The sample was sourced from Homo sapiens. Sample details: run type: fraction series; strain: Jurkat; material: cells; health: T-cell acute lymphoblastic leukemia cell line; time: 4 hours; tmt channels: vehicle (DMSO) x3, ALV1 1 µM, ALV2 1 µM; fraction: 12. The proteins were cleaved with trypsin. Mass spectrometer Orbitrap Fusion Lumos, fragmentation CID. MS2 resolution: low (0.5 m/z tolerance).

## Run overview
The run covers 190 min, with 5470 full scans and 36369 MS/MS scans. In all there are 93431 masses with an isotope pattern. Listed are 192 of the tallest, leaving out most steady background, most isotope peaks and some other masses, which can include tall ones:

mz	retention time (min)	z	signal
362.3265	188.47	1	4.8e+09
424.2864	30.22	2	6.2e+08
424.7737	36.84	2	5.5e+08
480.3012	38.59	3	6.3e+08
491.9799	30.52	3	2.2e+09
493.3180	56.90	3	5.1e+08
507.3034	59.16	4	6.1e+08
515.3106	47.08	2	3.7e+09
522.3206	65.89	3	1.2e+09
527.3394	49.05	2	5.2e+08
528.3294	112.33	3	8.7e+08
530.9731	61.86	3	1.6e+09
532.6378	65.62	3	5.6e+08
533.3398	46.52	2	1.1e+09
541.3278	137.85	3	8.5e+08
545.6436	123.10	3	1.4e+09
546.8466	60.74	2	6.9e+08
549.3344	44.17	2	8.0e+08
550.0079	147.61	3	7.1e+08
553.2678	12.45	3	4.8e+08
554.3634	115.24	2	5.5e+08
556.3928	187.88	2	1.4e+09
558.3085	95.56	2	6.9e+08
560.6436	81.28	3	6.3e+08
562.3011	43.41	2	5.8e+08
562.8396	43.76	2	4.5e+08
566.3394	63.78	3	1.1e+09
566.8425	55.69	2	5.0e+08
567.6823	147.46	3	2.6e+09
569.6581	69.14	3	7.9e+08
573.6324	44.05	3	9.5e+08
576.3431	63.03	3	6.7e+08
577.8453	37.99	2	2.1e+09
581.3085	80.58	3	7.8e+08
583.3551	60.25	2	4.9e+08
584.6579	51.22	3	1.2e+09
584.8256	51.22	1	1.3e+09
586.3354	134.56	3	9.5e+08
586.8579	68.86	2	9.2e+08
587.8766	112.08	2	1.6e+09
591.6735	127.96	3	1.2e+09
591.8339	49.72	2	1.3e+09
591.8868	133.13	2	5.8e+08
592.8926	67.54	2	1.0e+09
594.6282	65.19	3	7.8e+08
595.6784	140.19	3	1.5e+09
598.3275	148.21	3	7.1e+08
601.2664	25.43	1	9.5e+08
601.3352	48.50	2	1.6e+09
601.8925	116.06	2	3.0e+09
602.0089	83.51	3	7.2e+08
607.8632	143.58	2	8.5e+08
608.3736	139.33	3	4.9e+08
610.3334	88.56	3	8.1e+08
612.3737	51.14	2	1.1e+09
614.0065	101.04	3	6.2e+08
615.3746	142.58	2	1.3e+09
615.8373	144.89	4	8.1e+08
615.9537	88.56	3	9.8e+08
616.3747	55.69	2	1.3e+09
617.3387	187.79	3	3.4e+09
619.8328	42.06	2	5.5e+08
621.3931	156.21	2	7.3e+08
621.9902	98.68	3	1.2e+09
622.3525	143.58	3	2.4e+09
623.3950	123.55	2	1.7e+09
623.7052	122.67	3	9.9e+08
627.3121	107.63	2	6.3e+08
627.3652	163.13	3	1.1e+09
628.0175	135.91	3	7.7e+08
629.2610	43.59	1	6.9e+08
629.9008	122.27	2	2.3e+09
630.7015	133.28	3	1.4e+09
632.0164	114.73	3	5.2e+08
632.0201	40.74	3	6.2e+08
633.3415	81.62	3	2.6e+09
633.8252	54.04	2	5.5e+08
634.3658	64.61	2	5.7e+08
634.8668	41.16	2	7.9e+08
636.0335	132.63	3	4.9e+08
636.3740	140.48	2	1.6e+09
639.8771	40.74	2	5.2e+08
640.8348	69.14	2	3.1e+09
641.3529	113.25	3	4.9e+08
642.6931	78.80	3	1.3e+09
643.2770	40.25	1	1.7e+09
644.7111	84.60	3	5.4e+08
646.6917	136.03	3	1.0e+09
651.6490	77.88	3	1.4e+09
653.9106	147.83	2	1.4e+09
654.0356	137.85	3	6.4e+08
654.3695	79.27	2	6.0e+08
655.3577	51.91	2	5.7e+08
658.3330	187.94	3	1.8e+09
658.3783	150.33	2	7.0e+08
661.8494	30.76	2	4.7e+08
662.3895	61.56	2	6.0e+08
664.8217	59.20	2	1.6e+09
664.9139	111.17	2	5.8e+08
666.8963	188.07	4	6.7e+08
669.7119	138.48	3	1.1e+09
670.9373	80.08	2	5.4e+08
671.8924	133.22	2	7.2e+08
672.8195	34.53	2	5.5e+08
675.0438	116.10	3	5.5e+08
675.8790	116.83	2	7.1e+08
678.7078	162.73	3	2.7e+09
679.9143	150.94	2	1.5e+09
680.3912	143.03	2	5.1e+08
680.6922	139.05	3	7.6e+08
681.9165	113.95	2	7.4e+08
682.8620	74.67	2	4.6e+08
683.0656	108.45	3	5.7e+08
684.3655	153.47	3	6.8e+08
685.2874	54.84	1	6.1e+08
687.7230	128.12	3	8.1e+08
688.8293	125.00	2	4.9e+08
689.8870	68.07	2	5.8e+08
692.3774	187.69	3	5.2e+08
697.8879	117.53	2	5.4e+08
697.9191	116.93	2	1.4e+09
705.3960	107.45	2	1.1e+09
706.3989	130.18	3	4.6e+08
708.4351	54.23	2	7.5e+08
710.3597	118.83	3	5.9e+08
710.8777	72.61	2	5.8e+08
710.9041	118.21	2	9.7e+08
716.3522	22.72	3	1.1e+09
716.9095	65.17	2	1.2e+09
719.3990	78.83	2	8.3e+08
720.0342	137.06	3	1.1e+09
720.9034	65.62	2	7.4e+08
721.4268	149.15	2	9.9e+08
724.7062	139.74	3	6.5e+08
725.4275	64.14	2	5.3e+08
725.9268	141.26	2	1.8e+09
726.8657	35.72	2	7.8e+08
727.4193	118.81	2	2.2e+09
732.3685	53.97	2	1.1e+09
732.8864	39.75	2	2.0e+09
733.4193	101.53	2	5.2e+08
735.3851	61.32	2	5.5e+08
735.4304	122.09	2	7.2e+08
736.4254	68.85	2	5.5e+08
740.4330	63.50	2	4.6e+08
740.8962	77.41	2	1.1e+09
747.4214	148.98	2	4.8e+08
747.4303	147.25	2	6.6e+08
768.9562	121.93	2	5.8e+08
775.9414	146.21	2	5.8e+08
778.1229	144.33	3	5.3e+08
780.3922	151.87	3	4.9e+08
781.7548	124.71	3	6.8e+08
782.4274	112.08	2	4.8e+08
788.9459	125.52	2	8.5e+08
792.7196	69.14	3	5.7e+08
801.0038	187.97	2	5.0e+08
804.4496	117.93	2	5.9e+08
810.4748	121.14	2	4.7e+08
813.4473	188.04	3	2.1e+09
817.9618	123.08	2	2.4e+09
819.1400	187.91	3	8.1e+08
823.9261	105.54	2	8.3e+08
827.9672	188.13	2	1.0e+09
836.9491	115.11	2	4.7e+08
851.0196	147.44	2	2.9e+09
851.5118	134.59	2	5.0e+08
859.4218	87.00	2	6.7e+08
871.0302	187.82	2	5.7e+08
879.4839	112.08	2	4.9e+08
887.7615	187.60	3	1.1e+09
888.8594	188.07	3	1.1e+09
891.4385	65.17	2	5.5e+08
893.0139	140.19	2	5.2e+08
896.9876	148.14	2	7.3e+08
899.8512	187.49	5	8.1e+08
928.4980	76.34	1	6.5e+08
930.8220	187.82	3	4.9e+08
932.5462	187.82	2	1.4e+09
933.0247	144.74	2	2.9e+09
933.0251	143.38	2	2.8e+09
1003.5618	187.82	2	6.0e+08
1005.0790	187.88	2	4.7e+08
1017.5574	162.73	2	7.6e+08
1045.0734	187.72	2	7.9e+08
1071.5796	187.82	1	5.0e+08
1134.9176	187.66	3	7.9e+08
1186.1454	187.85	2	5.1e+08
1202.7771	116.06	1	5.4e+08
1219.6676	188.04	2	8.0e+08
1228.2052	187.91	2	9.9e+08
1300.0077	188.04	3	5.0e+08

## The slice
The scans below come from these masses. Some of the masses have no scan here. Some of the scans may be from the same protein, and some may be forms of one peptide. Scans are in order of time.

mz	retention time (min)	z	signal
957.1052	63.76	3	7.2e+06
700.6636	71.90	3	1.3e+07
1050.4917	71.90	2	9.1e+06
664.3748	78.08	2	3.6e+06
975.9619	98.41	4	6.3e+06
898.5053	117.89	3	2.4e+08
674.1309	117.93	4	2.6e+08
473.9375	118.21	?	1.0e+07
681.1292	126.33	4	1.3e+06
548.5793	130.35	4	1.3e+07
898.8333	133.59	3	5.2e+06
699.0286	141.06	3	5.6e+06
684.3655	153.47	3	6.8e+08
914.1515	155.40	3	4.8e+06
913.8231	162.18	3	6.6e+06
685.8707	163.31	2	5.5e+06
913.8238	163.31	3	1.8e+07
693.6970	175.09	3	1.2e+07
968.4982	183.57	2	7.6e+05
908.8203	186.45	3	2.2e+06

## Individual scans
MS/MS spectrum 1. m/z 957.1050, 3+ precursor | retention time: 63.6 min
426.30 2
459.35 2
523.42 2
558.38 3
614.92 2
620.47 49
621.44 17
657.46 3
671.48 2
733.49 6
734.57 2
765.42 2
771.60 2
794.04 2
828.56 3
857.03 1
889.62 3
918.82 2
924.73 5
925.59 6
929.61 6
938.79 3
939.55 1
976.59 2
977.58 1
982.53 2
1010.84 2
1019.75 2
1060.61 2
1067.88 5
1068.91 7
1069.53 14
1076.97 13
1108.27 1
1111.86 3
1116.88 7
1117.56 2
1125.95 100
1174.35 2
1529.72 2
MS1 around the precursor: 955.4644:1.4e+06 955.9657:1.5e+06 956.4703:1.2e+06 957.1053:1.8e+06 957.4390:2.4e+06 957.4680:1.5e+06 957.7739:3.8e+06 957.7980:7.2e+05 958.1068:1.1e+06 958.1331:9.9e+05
Hits:
1. [+229.1629]-HAAS[+79.9663]YSSDSENQGSYSGVIPPPPGR | doubtful, 20%
2. [+229.1629]-HAASYSS[+79.9663]DSENQGSYSGVIPPPPGR | doubtful, 15%
3. [+229.1629]-HAASYS[+79.9663]SDSENQGSYSGVIPPPPGR | doubtful, 15%
4. [+229.1629]-HAASYSSDS[+79.9663]ENQGSYSGVIPPPPGR | doubtful, 15%
The site of the modification is ambiguous.
Source protein: RalBP1-associated Eps domain-containing protein 1 (REPS1, Q96D71), if the peptide is right
Explained peaks (best match): 1125.95 = b19²⁺ | 620.47 = y6 | 621.44 = y6 13C | 1076.97 = b19-H3PO4²⁺ | 1068.91 = b18²⁺ | 733.49 = y7 | 924.73 = precursor-H3PO4³⁺ | 828.56 = b6-H3PO4 | 889.62 = y9 | 523.42 = y5 | 794.04 = b12²⁺ | 734.57 = y7 13C | 1117.56 = b9-H3PO4 | 426.30 = y4

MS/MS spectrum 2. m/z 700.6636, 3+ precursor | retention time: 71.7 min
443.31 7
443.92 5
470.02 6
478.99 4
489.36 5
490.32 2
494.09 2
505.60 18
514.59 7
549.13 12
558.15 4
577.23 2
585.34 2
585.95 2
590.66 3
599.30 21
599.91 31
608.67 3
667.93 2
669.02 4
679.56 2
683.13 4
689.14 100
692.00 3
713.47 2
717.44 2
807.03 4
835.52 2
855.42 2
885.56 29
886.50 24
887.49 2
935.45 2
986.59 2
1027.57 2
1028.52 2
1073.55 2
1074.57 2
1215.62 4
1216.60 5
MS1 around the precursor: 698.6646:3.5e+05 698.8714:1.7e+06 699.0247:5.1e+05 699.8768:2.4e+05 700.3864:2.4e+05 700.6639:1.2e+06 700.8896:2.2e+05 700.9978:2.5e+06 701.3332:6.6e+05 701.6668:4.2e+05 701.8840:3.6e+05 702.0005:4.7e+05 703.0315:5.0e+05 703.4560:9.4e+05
Hits:
1. [+229.1629]-SM[+15.9949]DEFTASTPADLGEAGR | fairly confident, 90%
Source protein: Wings apart-like protein homolog (WAPL, Q7Z5K2)
Explained peaks: 885.56 = y9 | 599.30 = b9-H2O²⁺ | 443.31 = y9²⁺ | 489.36 = y5 | 1215.62 = b9 | 1027.57 = b7 | 494.09 = y10²⁺ | 855.42 = b5 | 490.32 = y5 13C | 1073.55 = y11 | 986.59 = y10

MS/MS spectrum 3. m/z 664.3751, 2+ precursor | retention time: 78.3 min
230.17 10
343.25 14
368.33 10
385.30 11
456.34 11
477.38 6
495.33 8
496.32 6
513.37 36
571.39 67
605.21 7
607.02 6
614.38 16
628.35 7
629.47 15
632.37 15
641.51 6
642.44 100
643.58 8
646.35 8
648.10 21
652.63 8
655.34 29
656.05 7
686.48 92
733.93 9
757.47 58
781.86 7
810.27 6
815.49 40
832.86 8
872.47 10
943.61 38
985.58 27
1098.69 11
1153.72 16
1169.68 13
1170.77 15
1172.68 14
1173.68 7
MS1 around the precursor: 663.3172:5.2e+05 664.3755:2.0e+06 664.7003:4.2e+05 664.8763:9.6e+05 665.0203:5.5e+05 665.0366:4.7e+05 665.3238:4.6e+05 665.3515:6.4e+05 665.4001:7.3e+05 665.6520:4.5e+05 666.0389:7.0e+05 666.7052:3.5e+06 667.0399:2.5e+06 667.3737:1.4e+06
Hits:
1. [+229.1629]-LLDDEQPLR | confident, 99%
Source protein: Ras association domain-containing protein 1 (RASSF1, Q9NS23)
Explained peaks: 642.44 = y5 | 686.48 = b4 | 571.39 = b3 | 757.47 = y6 | 815.49 = b5 | 943.61 = b6 | 513.37 = y4 | 655.34 = precursor-H2O²⁺ | 985.58 = y8 | 1153.72 = b8 | 343.25 = b1 | 385.30 = y3 | 456.34 = b2 | 872.47 = y7 | 368.33 = y3-NH3 | 643.58 = y5 13C | 495.33 = y4-H2O

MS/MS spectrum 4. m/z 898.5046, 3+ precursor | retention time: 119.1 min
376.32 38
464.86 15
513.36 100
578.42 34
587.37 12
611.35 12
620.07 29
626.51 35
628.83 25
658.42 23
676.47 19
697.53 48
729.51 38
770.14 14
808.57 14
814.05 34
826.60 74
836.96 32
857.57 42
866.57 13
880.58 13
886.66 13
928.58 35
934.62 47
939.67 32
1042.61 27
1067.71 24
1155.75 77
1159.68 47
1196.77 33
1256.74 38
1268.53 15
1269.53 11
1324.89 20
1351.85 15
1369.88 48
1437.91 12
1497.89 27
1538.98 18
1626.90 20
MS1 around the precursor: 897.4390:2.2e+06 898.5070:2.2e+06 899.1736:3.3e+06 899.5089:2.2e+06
Hits:
1. [+229.1629]-TQQAAQANITLQEQIEAIHK[+229.1629] | confident, 99%
Source protein: Splicing factor 3A subunit 1 (SF3A1, Q15459)
Explained peaks: 513.36 = y2 | 1155.75 = b9 | 826.60 = y5 | 697.53 = y4 | 1369.88 = b11 | 934.62 = b15²⁺ | 1159.68 = b19²⁺ | 857.57 = b6 | 729.51 = b5 | 376.32 = y1 | 1256.74 = b10 | 626.51 = y3 | 928.58 = b7 | 578.42 = b9²⁺ | 814.05 = b13²⁺ | 1196.77 = y8 | 939.67 = y6 | 620.07 = b10-H2O²⁺ | 1042.61 = b8 | 1497.89 = b12 | 628.83 = b10²⁺ | 1067.71 = y7 | 658.42 = b4 | 1324.89 = y9 | 1626.90 = b13 | 676.47 = b11-H2O²⁺ | 1538.98 = y11 | 1351.85 = b11-H2O | 464.86 = b7²⁺ | 770.14 = y11²⁺ | 808.57 = y5-H2O | 587.37 = b3 | 1437.91 = y10

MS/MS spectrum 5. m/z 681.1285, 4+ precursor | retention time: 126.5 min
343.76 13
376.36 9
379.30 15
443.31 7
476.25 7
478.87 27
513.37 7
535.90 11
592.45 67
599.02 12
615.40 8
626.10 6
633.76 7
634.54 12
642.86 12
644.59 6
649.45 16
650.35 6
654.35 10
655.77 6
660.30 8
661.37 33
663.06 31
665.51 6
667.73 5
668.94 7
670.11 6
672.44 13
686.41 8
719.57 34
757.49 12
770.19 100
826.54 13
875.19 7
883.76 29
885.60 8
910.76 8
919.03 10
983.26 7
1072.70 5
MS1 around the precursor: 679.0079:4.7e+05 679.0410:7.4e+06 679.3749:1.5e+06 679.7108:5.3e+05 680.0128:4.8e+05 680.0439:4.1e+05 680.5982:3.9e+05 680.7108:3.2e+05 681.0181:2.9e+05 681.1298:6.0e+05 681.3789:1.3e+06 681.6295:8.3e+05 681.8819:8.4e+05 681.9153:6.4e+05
Relative to scan 4, this peptide measures about 27.99 Da heavier. Shared peaks include scan 4's y1, y2, y5 and y11²⁺. Shifted by that mass, divided by the ion's charge: scan 4's b3 to 615.40, b4 to 686.41, b5 to 757.49, b6 to 885.60, b7²⁺ to 478.87.
Hits:
1. [+229.1629]-T[+27.9949]QQAAQANITLQEQIEAIHK[+229.1629] | fairly confident, 85%
Source protein: Splicing factor 3A subunit 1 (SF3A1, Q15459)
Explained peaks: 770.19 = y11²⁺ | 592.45 = b9²⁺ | 719.57 = y10²⁺ | 663.06 = y9²⁺ | 883.76 = y13²⁺ | 478.87 = b7²⁺ | 379.30 = b5²⁺ | 826.54 = y5 | 343.76 = b4²⁺ | 642.86 = b10²⁺ | 599.02 = y8²⁺ | 757.49 = b5 | 535.90 = b8²⁺ | 919.03 = y14²⁺ | 376.36 = y1 | 615.40 = b3 | 686.41 = b4 | 885.60 = b6 | 983.26 = y15²⁺ | 513.37 = y2

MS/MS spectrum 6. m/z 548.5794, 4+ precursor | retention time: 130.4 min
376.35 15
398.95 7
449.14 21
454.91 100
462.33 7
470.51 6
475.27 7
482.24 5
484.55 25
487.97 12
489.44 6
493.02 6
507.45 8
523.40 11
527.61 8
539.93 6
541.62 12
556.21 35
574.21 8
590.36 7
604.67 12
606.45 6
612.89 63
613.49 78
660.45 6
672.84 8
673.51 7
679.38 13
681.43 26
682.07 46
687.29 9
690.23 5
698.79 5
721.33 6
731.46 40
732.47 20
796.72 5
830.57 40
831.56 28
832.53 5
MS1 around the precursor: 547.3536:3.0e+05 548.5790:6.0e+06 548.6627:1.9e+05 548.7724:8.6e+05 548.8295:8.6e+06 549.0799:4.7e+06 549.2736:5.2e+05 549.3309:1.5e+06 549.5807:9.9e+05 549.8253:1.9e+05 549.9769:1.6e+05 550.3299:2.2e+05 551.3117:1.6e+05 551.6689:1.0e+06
Hits:
1. [+229.1629]-IMWAVHNGTRPPLIK[+229.1629] | confident, 99%
Source protein: Mitogen-activated protein kinase kinase kinase 7 (MAP3K7, O43318)
Explained peaks: 454.91 = y10³⁺ | 612.89 = y9²⁺ | 830.57 = b5 | 556.21 = y8²⁺ | 681.43 = y10²⁺ | 484.55 = b6²⁺ | 376.35 = y1 | 541.62 = b7²⁺ | 487.97 = y11³⁺ | 527.61 = y7²⁺ | 489.44 = y2 | 660.45 = b3 | 796.72 = y5

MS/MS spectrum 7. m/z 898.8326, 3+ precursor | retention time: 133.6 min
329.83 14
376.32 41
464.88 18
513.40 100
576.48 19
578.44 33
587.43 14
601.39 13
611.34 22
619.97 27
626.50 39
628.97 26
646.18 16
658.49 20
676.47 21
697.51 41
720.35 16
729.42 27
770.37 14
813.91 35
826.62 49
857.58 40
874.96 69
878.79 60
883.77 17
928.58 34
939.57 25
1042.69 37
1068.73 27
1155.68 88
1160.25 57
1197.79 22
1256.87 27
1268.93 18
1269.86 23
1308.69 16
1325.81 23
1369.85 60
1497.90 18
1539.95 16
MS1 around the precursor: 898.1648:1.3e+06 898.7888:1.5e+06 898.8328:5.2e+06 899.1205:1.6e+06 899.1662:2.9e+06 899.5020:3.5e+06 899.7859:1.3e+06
Against scan 4, this peptide measures about 0.98 Da heavier. Shared peaks include that scan's b13²⁺, y1, y2, y3, y4, y5, y6 and y11²⁺.
Hits:
1. [+229.1629]-TQQAAQANITLQEQ[+0.9840]IEAIHK[+229.1629] | confident, 99%
Source protein: Splicing factor 3A subunit 1 (SF3A1, Q15459)
Explained peaks: 513.40 = y2 | 1155.68 = b9 | 878.79 = b14²⁺ | 1369.85 = b11 | 1160.25 = b19²⁺ | 826.62 = y5 | 376.32 = y1 | 697.51 = y4 | 857.58 = b6 | 626.50 = y3 | 1042.69 = b8 | 813.91 = b13²⁺ | 928.58 = b7 | 578.44 = b9²⁺ | 1256.87 = b10 | 1068.73 = y7 | 619.97 = b10-H2O²⁺ | 729.42 = b5 | 628.97 = b10²⁺ | 939.57 = y6 | 1325.81 = y9 | 1197.79 = y8 | 676.47 = b11-H2O²⁺ | 658.49 = b4 | 1497.90 = b12 | 464.88 = b7²⁺ | 720.35 = y10²⁺ | 1308.69 = y9-NH3 | 1539.95 = y11 | 587.43 = b3 | 329.83 = b4²⁺ | 770.37 = y11²⁺

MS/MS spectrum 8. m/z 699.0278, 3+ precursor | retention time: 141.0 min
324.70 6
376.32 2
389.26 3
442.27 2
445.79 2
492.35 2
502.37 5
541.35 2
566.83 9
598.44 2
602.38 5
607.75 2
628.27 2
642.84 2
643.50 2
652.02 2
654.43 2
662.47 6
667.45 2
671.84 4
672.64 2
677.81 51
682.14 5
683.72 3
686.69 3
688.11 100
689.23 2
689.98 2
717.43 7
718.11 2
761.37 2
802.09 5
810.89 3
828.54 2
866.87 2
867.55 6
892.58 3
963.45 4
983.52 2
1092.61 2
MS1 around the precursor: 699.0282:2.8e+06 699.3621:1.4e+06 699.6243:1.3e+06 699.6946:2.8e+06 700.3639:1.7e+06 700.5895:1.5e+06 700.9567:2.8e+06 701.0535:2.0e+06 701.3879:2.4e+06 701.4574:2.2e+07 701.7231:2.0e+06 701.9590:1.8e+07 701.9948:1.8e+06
Hits:
1. [+229.1629]-RFDEILEAS[+27.9949]DGIM[+15.9949]VAR | fairly confident, 85%
Source protein: Pyruvate kinase PKM (PKM, P14618)
Explained peaks: 566.83 = b7²⁺ | 717.43 = b10²⁺ | 662.47 = y6 | 502.37 = b6²⁺ | 602.38 = b8²⁺ | 963.45 = y9 | 892.58 = y8 | 445.79 = b5²⁺ | 1092.61 = y10 | 492.35 = y4

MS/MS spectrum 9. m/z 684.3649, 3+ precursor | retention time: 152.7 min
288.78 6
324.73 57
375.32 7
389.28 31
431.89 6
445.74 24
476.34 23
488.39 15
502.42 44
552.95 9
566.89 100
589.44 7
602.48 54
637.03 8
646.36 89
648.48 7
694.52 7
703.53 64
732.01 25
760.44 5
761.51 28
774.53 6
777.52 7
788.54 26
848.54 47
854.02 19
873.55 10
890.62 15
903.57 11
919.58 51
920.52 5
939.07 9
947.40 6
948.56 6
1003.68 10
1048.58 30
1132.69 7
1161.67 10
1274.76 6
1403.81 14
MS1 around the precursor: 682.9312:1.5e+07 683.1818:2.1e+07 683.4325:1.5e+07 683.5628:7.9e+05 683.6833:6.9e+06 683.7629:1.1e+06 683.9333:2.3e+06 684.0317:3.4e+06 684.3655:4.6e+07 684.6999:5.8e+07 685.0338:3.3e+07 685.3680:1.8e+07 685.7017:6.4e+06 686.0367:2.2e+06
Compared with scan 8, this peptide measures about 43.99 Da lighter. Shared peaks include scan 8's b5²⁺, b6²⁺, b7²⁺ and b8²⁺. Moved by the same mass: that scan's y8 to 848.54, y9 to 919.58, y10 to 1048.58.
Hits:
1. [+229.1629]-RFDEILEASDGIMVAR | confident, 99%
Source protein: Pyruvate kinase PKM (PKM, P14618)
Explained peaks: 566.89 = b7²⁺ | 703.53 = b10²⁺ | 324.73 = b3²⁺ | 602.48 = b8²⁺ | 919.58 = y9 | 848.54 = y8 | 502.42 = b6²⁺ | 389.28 = b4²⁺ | 1048.58 = y10 | 761.51 = y7 | 788.54 = b12²⁺ | 732.01 = b11²⁺ | 445.74 = b5²⁺ | 476.34 = y4 | 854.02 = b13²⁺ | 890.62 = b5 | 1403.81 = y13 | 903.57 = b14²⁺ | 1003.68 = b6 | 873.55 = b5-NH3 | 1161.67 = y11 | 939.07 = b15²⁺ | 637.03 = b9-H2O²⁺ | 694.52 = b10-H2O²⁺ | 589.44 = y5 | 648.48 = b3 | 777.52 = b4 | 1132.69 = b7 | 1274.76 = y12 | 920.52 = y9 13C

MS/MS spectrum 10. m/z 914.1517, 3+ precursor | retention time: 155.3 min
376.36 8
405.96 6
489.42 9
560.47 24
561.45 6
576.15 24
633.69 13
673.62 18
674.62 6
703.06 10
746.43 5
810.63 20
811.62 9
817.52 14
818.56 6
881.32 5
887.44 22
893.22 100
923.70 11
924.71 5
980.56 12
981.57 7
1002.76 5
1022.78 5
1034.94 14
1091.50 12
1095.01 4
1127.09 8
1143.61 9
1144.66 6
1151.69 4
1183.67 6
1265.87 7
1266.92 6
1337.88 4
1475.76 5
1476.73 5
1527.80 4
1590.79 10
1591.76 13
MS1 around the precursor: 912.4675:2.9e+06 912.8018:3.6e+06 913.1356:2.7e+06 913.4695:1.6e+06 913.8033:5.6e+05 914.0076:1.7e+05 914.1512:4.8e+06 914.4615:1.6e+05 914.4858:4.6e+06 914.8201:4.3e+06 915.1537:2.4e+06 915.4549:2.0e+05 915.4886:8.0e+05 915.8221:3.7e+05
Hits:
1. [+229.1629]-DSNSLAYYNM[+15.9949]AN[+0.9840]GAVIHLALK[+229.1629] | fairly confident, 90%
Source protein: Splicing factor 3A subunit 1 (SF3A1, Q15459)
Explained peaks: 576.15 = y9²⁺ | 560.47 = y3 | 810.63 = y5 | 673.62 = y4 | 1034.94 = b17²⁺ | 817.52 = b6 | 633.69 = y10²⁺ | 980.56 = b7 | 1091.50 = b18²⁺ | 923.70 = y6 | 1590.79 = b12 | 703.06 = b10²⁺ | 489.42 = y2 | 1143.61 = b8 | 811.62 = y5 13C | 376.36 = y1 | 981.57 = b7 13C | 1265.87 = y10 | 1266.92 = y10 13C | 405.96 = y5²⁺ | 1144.66 = b8 13C | 561.45 = y3 13C | 674.62 = y4 13C | 818.56 = b6 13C | 881.32 = y14²⁺ | 746.43 = b5 | 1476.73 = b11 13C | 924.71 = y6 13C | 1022.78 = y7 | 1475.76 = b11

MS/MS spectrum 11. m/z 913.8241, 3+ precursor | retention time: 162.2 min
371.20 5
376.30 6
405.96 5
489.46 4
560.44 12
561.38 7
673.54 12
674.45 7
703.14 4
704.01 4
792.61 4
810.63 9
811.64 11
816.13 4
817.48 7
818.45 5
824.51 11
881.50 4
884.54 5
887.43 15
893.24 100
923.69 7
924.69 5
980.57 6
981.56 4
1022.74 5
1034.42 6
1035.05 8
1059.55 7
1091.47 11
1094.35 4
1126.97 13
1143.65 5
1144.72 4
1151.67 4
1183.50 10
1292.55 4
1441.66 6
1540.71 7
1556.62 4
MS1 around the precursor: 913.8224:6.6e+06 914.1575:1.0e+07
Relative to scan 10, this peptide measures about 0.98 Da lighter. The peaks in common include that scan's y1, y2, y3, y4, y5, y5²⁺, y6 and y7.
Hits:
1. [+229.1629]-DSNSLAYYNM[+15.9949]ANGAVIHLALK[+229.1629] | confident, 99%
Source protein: Splicing factor 3A subunit 1 (SF3A1, Q15459)
Explained peaks: 560.44 = y3 | 673.54 = y4 | 810.63 = y5 | 817.48 = b6 | 923.69 = y6 | 674.45 = y4 13C | 980.57 = b7 | 376.30 = y1 | 1143.65 = b8 | 1022.74 = y7 | 924.69 = y6 13C | 818.45 = b6 13C | 405.96 = y5²⁺ | 489.46 = y2 | 792.61 = y5-H2O | 981.56 = b7 13C | 1144.72 = b8 13C

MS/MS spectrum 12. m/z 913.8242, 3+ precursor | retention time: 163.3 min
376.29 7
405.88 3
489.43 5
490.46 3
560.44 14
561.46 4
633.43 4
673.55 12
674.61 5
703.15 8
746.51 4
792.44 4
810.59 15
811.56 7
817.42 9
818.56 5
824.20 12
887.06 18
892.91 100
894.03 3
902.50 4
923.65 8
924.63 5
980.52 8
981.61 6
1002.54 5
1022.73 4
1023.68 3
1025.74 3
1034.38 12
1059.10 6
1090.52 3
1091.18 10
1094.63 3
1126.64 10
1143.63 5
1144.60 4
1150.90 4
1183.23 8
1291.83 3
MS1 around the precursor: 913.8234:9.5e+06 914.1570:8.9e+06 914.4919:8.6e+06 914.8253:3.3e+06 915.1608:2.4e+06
The same precursor as scan 11. Shared peaks include that scan's y1, y2, y3, y4, y5, y5²⁺, y6 and y7.
Hits:
1. [+229.1629]-DSNSLAYYNM[+15.9949]ANGAVIHLALK[+229.1629] | confident, 99%
Source protein: Splicing factor 3A subunit 1 (SF3A1, Q15459)
Explained peaks: 810.59 = y5 | 560.44 = y3 | 824.20 = b13²⁺ | 1034.38 = b17²⁺ | 673.55 = y4 | 817.42 = b6 | 923.65 = y6 | 980.52 = b7 | 376.29 = y1 | 811.56 = y5 13C | 981.61 = b7 13C | 489.43 = y2 | 924.63 = y6 13C | 674.61 = y4 13C | 1143.63 = b8 | 818.56 = b6 13C | 1022.73 = y7 | 1150.90 = y9 | 561.46 = y3 13C | 746.51 = b5 | 633.43 = b4 | 1144.60 = b8 13C | 1023.68 = y7 13C | 405.88 = y5²⁺ | 1090.52 = b18²⁺

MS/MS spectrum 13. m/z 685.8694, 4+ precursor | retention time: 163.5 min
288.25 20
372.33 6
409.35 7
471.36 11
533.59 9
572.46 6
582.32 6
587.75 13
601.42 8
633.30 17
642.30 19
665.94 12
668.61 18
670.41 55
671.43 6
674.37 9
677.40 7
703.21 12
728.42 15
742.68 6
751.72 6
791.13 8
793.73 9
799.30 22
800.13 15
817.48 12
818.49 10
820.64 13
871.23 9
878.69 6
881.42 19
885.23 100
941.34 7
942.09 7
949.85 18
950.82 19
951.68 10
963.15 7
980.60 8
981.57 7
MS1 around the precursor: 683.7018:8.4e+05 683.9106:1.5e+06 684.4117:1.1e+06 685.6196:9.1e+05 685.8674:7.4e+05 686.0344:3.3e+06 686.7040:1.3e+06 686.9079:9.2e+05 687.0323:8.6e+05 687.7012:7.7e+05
Hits:
1. [+229.1629]-DSNSLAYYNM[+15.9949]ANGAVIHLALK[+229.1629] at M+1 | doubtful, 30%
Source protein: Splicing factor 3A subunit 1 (SF3A1, Q15459), if the peptide is right
Explained peaks: 799.30 = y13²⁺ or y20³⁺ | 668.61 = y11²⁺ | 633.30 = b4 | 728.42 = b5-H2O | 587.75 = y14³⁺ | 703.21 = b10²⁺ or y17³⁺ | 817.48 = b6 | 471.36 = y2-H2O | 980.60 = b7

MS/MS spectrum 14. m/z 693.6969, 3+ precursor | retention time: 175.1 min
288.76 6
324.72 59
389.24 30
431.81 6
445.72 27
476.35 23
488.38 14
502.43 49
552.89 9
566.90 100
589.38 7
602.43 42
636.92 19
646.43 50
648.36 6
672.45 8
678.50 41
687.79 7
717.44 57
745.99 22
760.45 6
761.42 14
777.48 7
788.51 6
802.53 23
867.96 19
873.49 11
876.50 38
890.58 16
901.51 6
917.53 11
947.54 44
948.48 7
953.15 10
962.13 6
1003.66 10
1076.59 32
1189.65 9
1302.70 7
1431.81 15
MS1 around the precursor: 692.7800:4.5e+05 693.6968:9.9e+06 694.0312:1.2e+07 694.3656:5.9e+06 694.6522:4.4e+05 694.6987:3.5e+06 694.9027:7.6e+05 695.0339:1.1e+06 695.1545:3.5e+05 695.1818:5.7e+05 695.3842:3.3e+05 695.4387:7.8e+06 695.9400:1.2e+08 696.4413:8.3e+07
Compared with scan 8, this peptide measures about 15.99 Da lighter. The peaks in common include that scan's b5²⁺, b6²⁺, b7²⁺, b8²⁺ and b10²⁺. Shifted by that mass: that scan's y4 to 476.35, y6 to 646.43, y8 to 876.50, y9 to 947.54, y10 to 1076.59.
Hits:
1. [+229.1629]-RFDEILEAS[+27.9949]DGIMVAR | fairly confident, 90%
Source protein: Pyruvate kinase PKM (PKM, P14618)
Explained peaks: 566.90 = b7²⁺ | 324.72 = b3²⁺ | 717.44 = b10²⁺ | 646.43 = y6 | 502.43 = b6²⁺ | 947.54 = y9 | 602.43 = b8²⁺ | 876.50 = y8 | 1076.59 = y10 | 389.24 = b4²⁺ | 445.72 = b5²⁺ | 802.53 = b12²⁺ | 476.35 = y4 | 745.99 = b11²⁺ | 867.96 = b13²⁺ | 890.58 = b5 | 1431.81 = y13 | 761.42 = y7 | 873.49 = b5-NH3 | 917.53 = b14²⁺ | 953.15 = b15²⁺ | 1003.66 = b6 | 1189.65 = y11 | 589.38 = y5 | 687.79 = precursor-H2O³⁺ | 1302.70 = y12 | 948.48 = y9 13C | 777.48 = b4 | 760.45 = b4-NH3 | 648.36 = b3

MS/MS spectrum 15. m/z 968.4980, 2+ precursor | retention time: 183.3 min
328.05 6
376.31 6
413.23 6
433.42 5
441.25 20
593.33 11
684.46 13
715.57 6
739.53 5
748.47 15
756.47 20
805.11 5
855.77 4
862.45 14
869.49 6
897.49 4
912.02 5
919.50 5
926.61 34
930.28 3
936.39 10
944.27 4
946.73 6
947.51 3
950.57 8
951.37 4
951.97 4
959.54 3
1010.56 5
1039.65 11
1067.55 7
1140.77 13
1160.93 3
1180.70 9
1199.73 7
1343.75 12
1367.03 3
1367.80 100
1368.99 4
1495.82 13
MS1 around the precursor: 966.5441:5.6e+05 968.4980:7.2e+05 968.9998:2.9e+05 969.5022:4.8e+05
Hits:
1. [+42.0106]-AVDIQPAC[+57.0215]LGLYC[+57.0215]GK[+229.1629] | confident, 99%
Source protein: JNK1/MAPK8-associated membrane protein (JKAMP, Q9P055)
Explained peaks: 1367.80 = y10 | 926.61 = y6 | 441.25 = b4 | 756.47 = y4 | 748.47 = y11²⁺ | 862.45 = y13²⁺ | 1495.82 = y11 | 684.46 = y10²⁺ | 1343.75 = b12 | 1039.65 = y7 | 593.33 = y3 | 1180.70 = b11 | 1067.55 = b10 | 1199.73 = y8 | 869.49 = y5 | 413.23 = a4 | 376.31 = y1 | 912.02 = y14²⁺ | 433.42 = y2 | 1010.56 = b9 | 805.11 = y12²⁺ | 897.49 = b8 | 1368.99 = y10 13C | 959.54 = precursor-H2O²⁺

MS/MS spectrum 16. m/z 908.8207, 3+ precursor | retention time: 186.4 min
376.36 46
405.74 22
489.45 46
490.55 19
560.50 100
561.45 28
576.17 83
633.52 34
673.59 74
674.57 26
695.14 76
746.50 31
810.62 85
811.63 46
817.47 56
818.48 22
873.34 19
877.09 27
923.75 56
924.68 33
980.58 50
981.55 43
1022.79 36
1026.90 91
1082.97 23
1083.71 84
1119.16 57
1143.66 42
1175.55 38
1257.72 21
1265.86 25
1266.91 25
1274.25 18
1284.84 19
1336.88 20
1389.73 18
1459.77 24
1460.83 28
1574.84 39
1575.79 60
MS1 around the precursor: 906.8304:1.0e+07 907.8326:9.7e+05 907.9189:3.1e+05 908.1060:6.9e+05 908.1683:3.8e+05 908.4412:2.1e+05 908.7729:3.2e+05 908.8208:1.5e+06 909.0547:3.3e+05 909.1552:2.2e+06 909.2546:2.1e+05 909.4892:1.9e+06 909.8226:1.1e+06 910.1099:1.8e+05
Compared with scan 10, the neutral mass is about 15.99 Da lighter. The peaks in common include scan 10's y4, y5, y5²⁺, y6, y7, y9²⁺, y10 and y10²⁺. Shifted by that mass, divided by the ion's charge: scan 10's b10²⁺ to 695.14, b11 to 1459.77, b12 to 1574.84, b17²⁺ to 1026.90, y14²⁺ to 873.34.
Hits:
1. [+229.1629]-DSNSLAYYNMAN[+0.9840]GAVIHLALK[+229.1629] | fairly confident, 95%
Source protein: Splicing factor 3A subunit 1 (SF3A1, Q15459)
Explained peaks: 560.50 = y3 | 1026.90 = b17²⁺ | 810.62 = y5 | 576.17 = y9²⁺ | 695.14 = b10²⁺ | 673.59 = y4 | 923.75 = y6 | 817.47 = b6 | 980.58 = b7 | 376.36 = y1 | 811.63 = y5 13C | 489.45 = y2 | 1143.66 = b8 | 1574.84 = b12 | 1175.55 = b20²⁺ | 1022.79 = y7 | 633.52 = y10²⁺ | 924.68 = y6 13C | 746.50 = b5 | 561.45 = y3 13C | 1460.83 = b11 13C | 674.57 = y4 13C | 1265.86 = y10 | 1266.91 = y10 13C | 1459.77 = b11 | 1082.97 = b18²⁺ | 818.48 = b6 13C | 405.74 = y5²⁺ | 1257.72 = b9 | 1336.88 = y11 | 873.34 = y14²⁺ | 490.55 = y2 13C

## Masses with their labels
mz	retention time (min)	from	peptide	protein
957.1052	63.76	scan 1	[+229.1629]-HAAS[+79.9663]YSSDSENQGSYSGVIPPPPGR (only a guess)	REPS1, if the peptide is right
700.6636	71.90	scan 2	[+229.1629]-SM[+15.9949]DEFTASTPADLGEAGR	WAPL
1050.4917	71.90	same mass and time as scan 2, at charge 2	[+229.1629]-SM[+15.9949]DEFTASTPADLGEAGR	WAPL
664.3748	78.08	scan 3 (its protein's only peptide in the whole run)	[+229.1629]-LLDDEQPLR	RASSF1 (rests on one peptide)
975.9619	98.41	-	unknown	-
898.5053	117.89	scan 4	[+229.1629]-TQQAAQANITLQEQIEAIHK[+229.1629]	SF3A1
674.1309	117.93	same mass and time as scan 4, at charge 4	[+229.1629]-TQQAAQANITLQEQIEAIHK[+229.1629]	SF3A1
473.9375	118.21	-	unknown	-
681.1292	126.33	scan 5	[+229.1629]-T[+27.9949]QQAAQANITLQEQIEAIHK[+229.1629]	SF3A1
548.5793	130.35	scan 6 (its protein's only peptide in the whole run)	[+229.1629]-IMWAVHNGTRPPLIK[+229.1629]	MAP3K7 (rests on one peptide)
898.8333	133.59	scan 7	[+229.1629]-TQQAAQANITLQEQ[+0.9840]IEAIHK[+229.1629]	SF3A1
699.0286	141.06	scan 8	[+229.1629]-RFDEILEAS[+27.9949]DGIM[+15.9949]VAR	PKM
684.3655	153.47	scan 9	[+229.1629]-RFDEILEASDGIMVAR	PKM
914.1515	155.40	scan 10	[+229.1629]-DSNSLAYYNM[+15.9949]AN[+0.9840]GAVIHLALK[+229.1629]	SF3A1
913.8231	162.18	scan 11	[+229.1629]-DSNSLAYYNM[+15.9949]ANGAVIHLALK[+229.1629]	SF3A1
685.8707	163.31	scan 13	[+229.1629]-DSNSLAYYNM[+15.9949]ANGAVIHLALK[+229.1629] at M+1 (only a guess)	SF3A1, if the peptide is right
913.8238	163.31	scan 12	[+229.1629]-DSNSLAYYNM[+15.9949]ANGAVIHLALK[+229.1629]	SF3A1
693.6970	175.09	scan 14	[+229.1629]-RFDEILEAS[+27.9949]DGIMVAR	PKM
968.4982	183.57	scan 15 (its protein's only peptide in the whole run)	[+42.0106]-AVDIQPAC[+57.0215]LGLYC[+57.0215]GK[+229.1629]	JKAMP (rests on one peptide)
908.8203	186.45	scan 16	[+229.1629]-DSNSLAYYNMAN[+0.9840]GAVIHLALK[+229.1629]	SF3A1

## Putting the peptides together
- Scans 4, 5, 7, 10, 11, 12 and 16: 2 peptides of Splicing factor 3A subunit 1 (SF3A1, Q15459). These scans cover residues 512-531 and 766-786 of its 793 residues. Scan 13 may belong here too.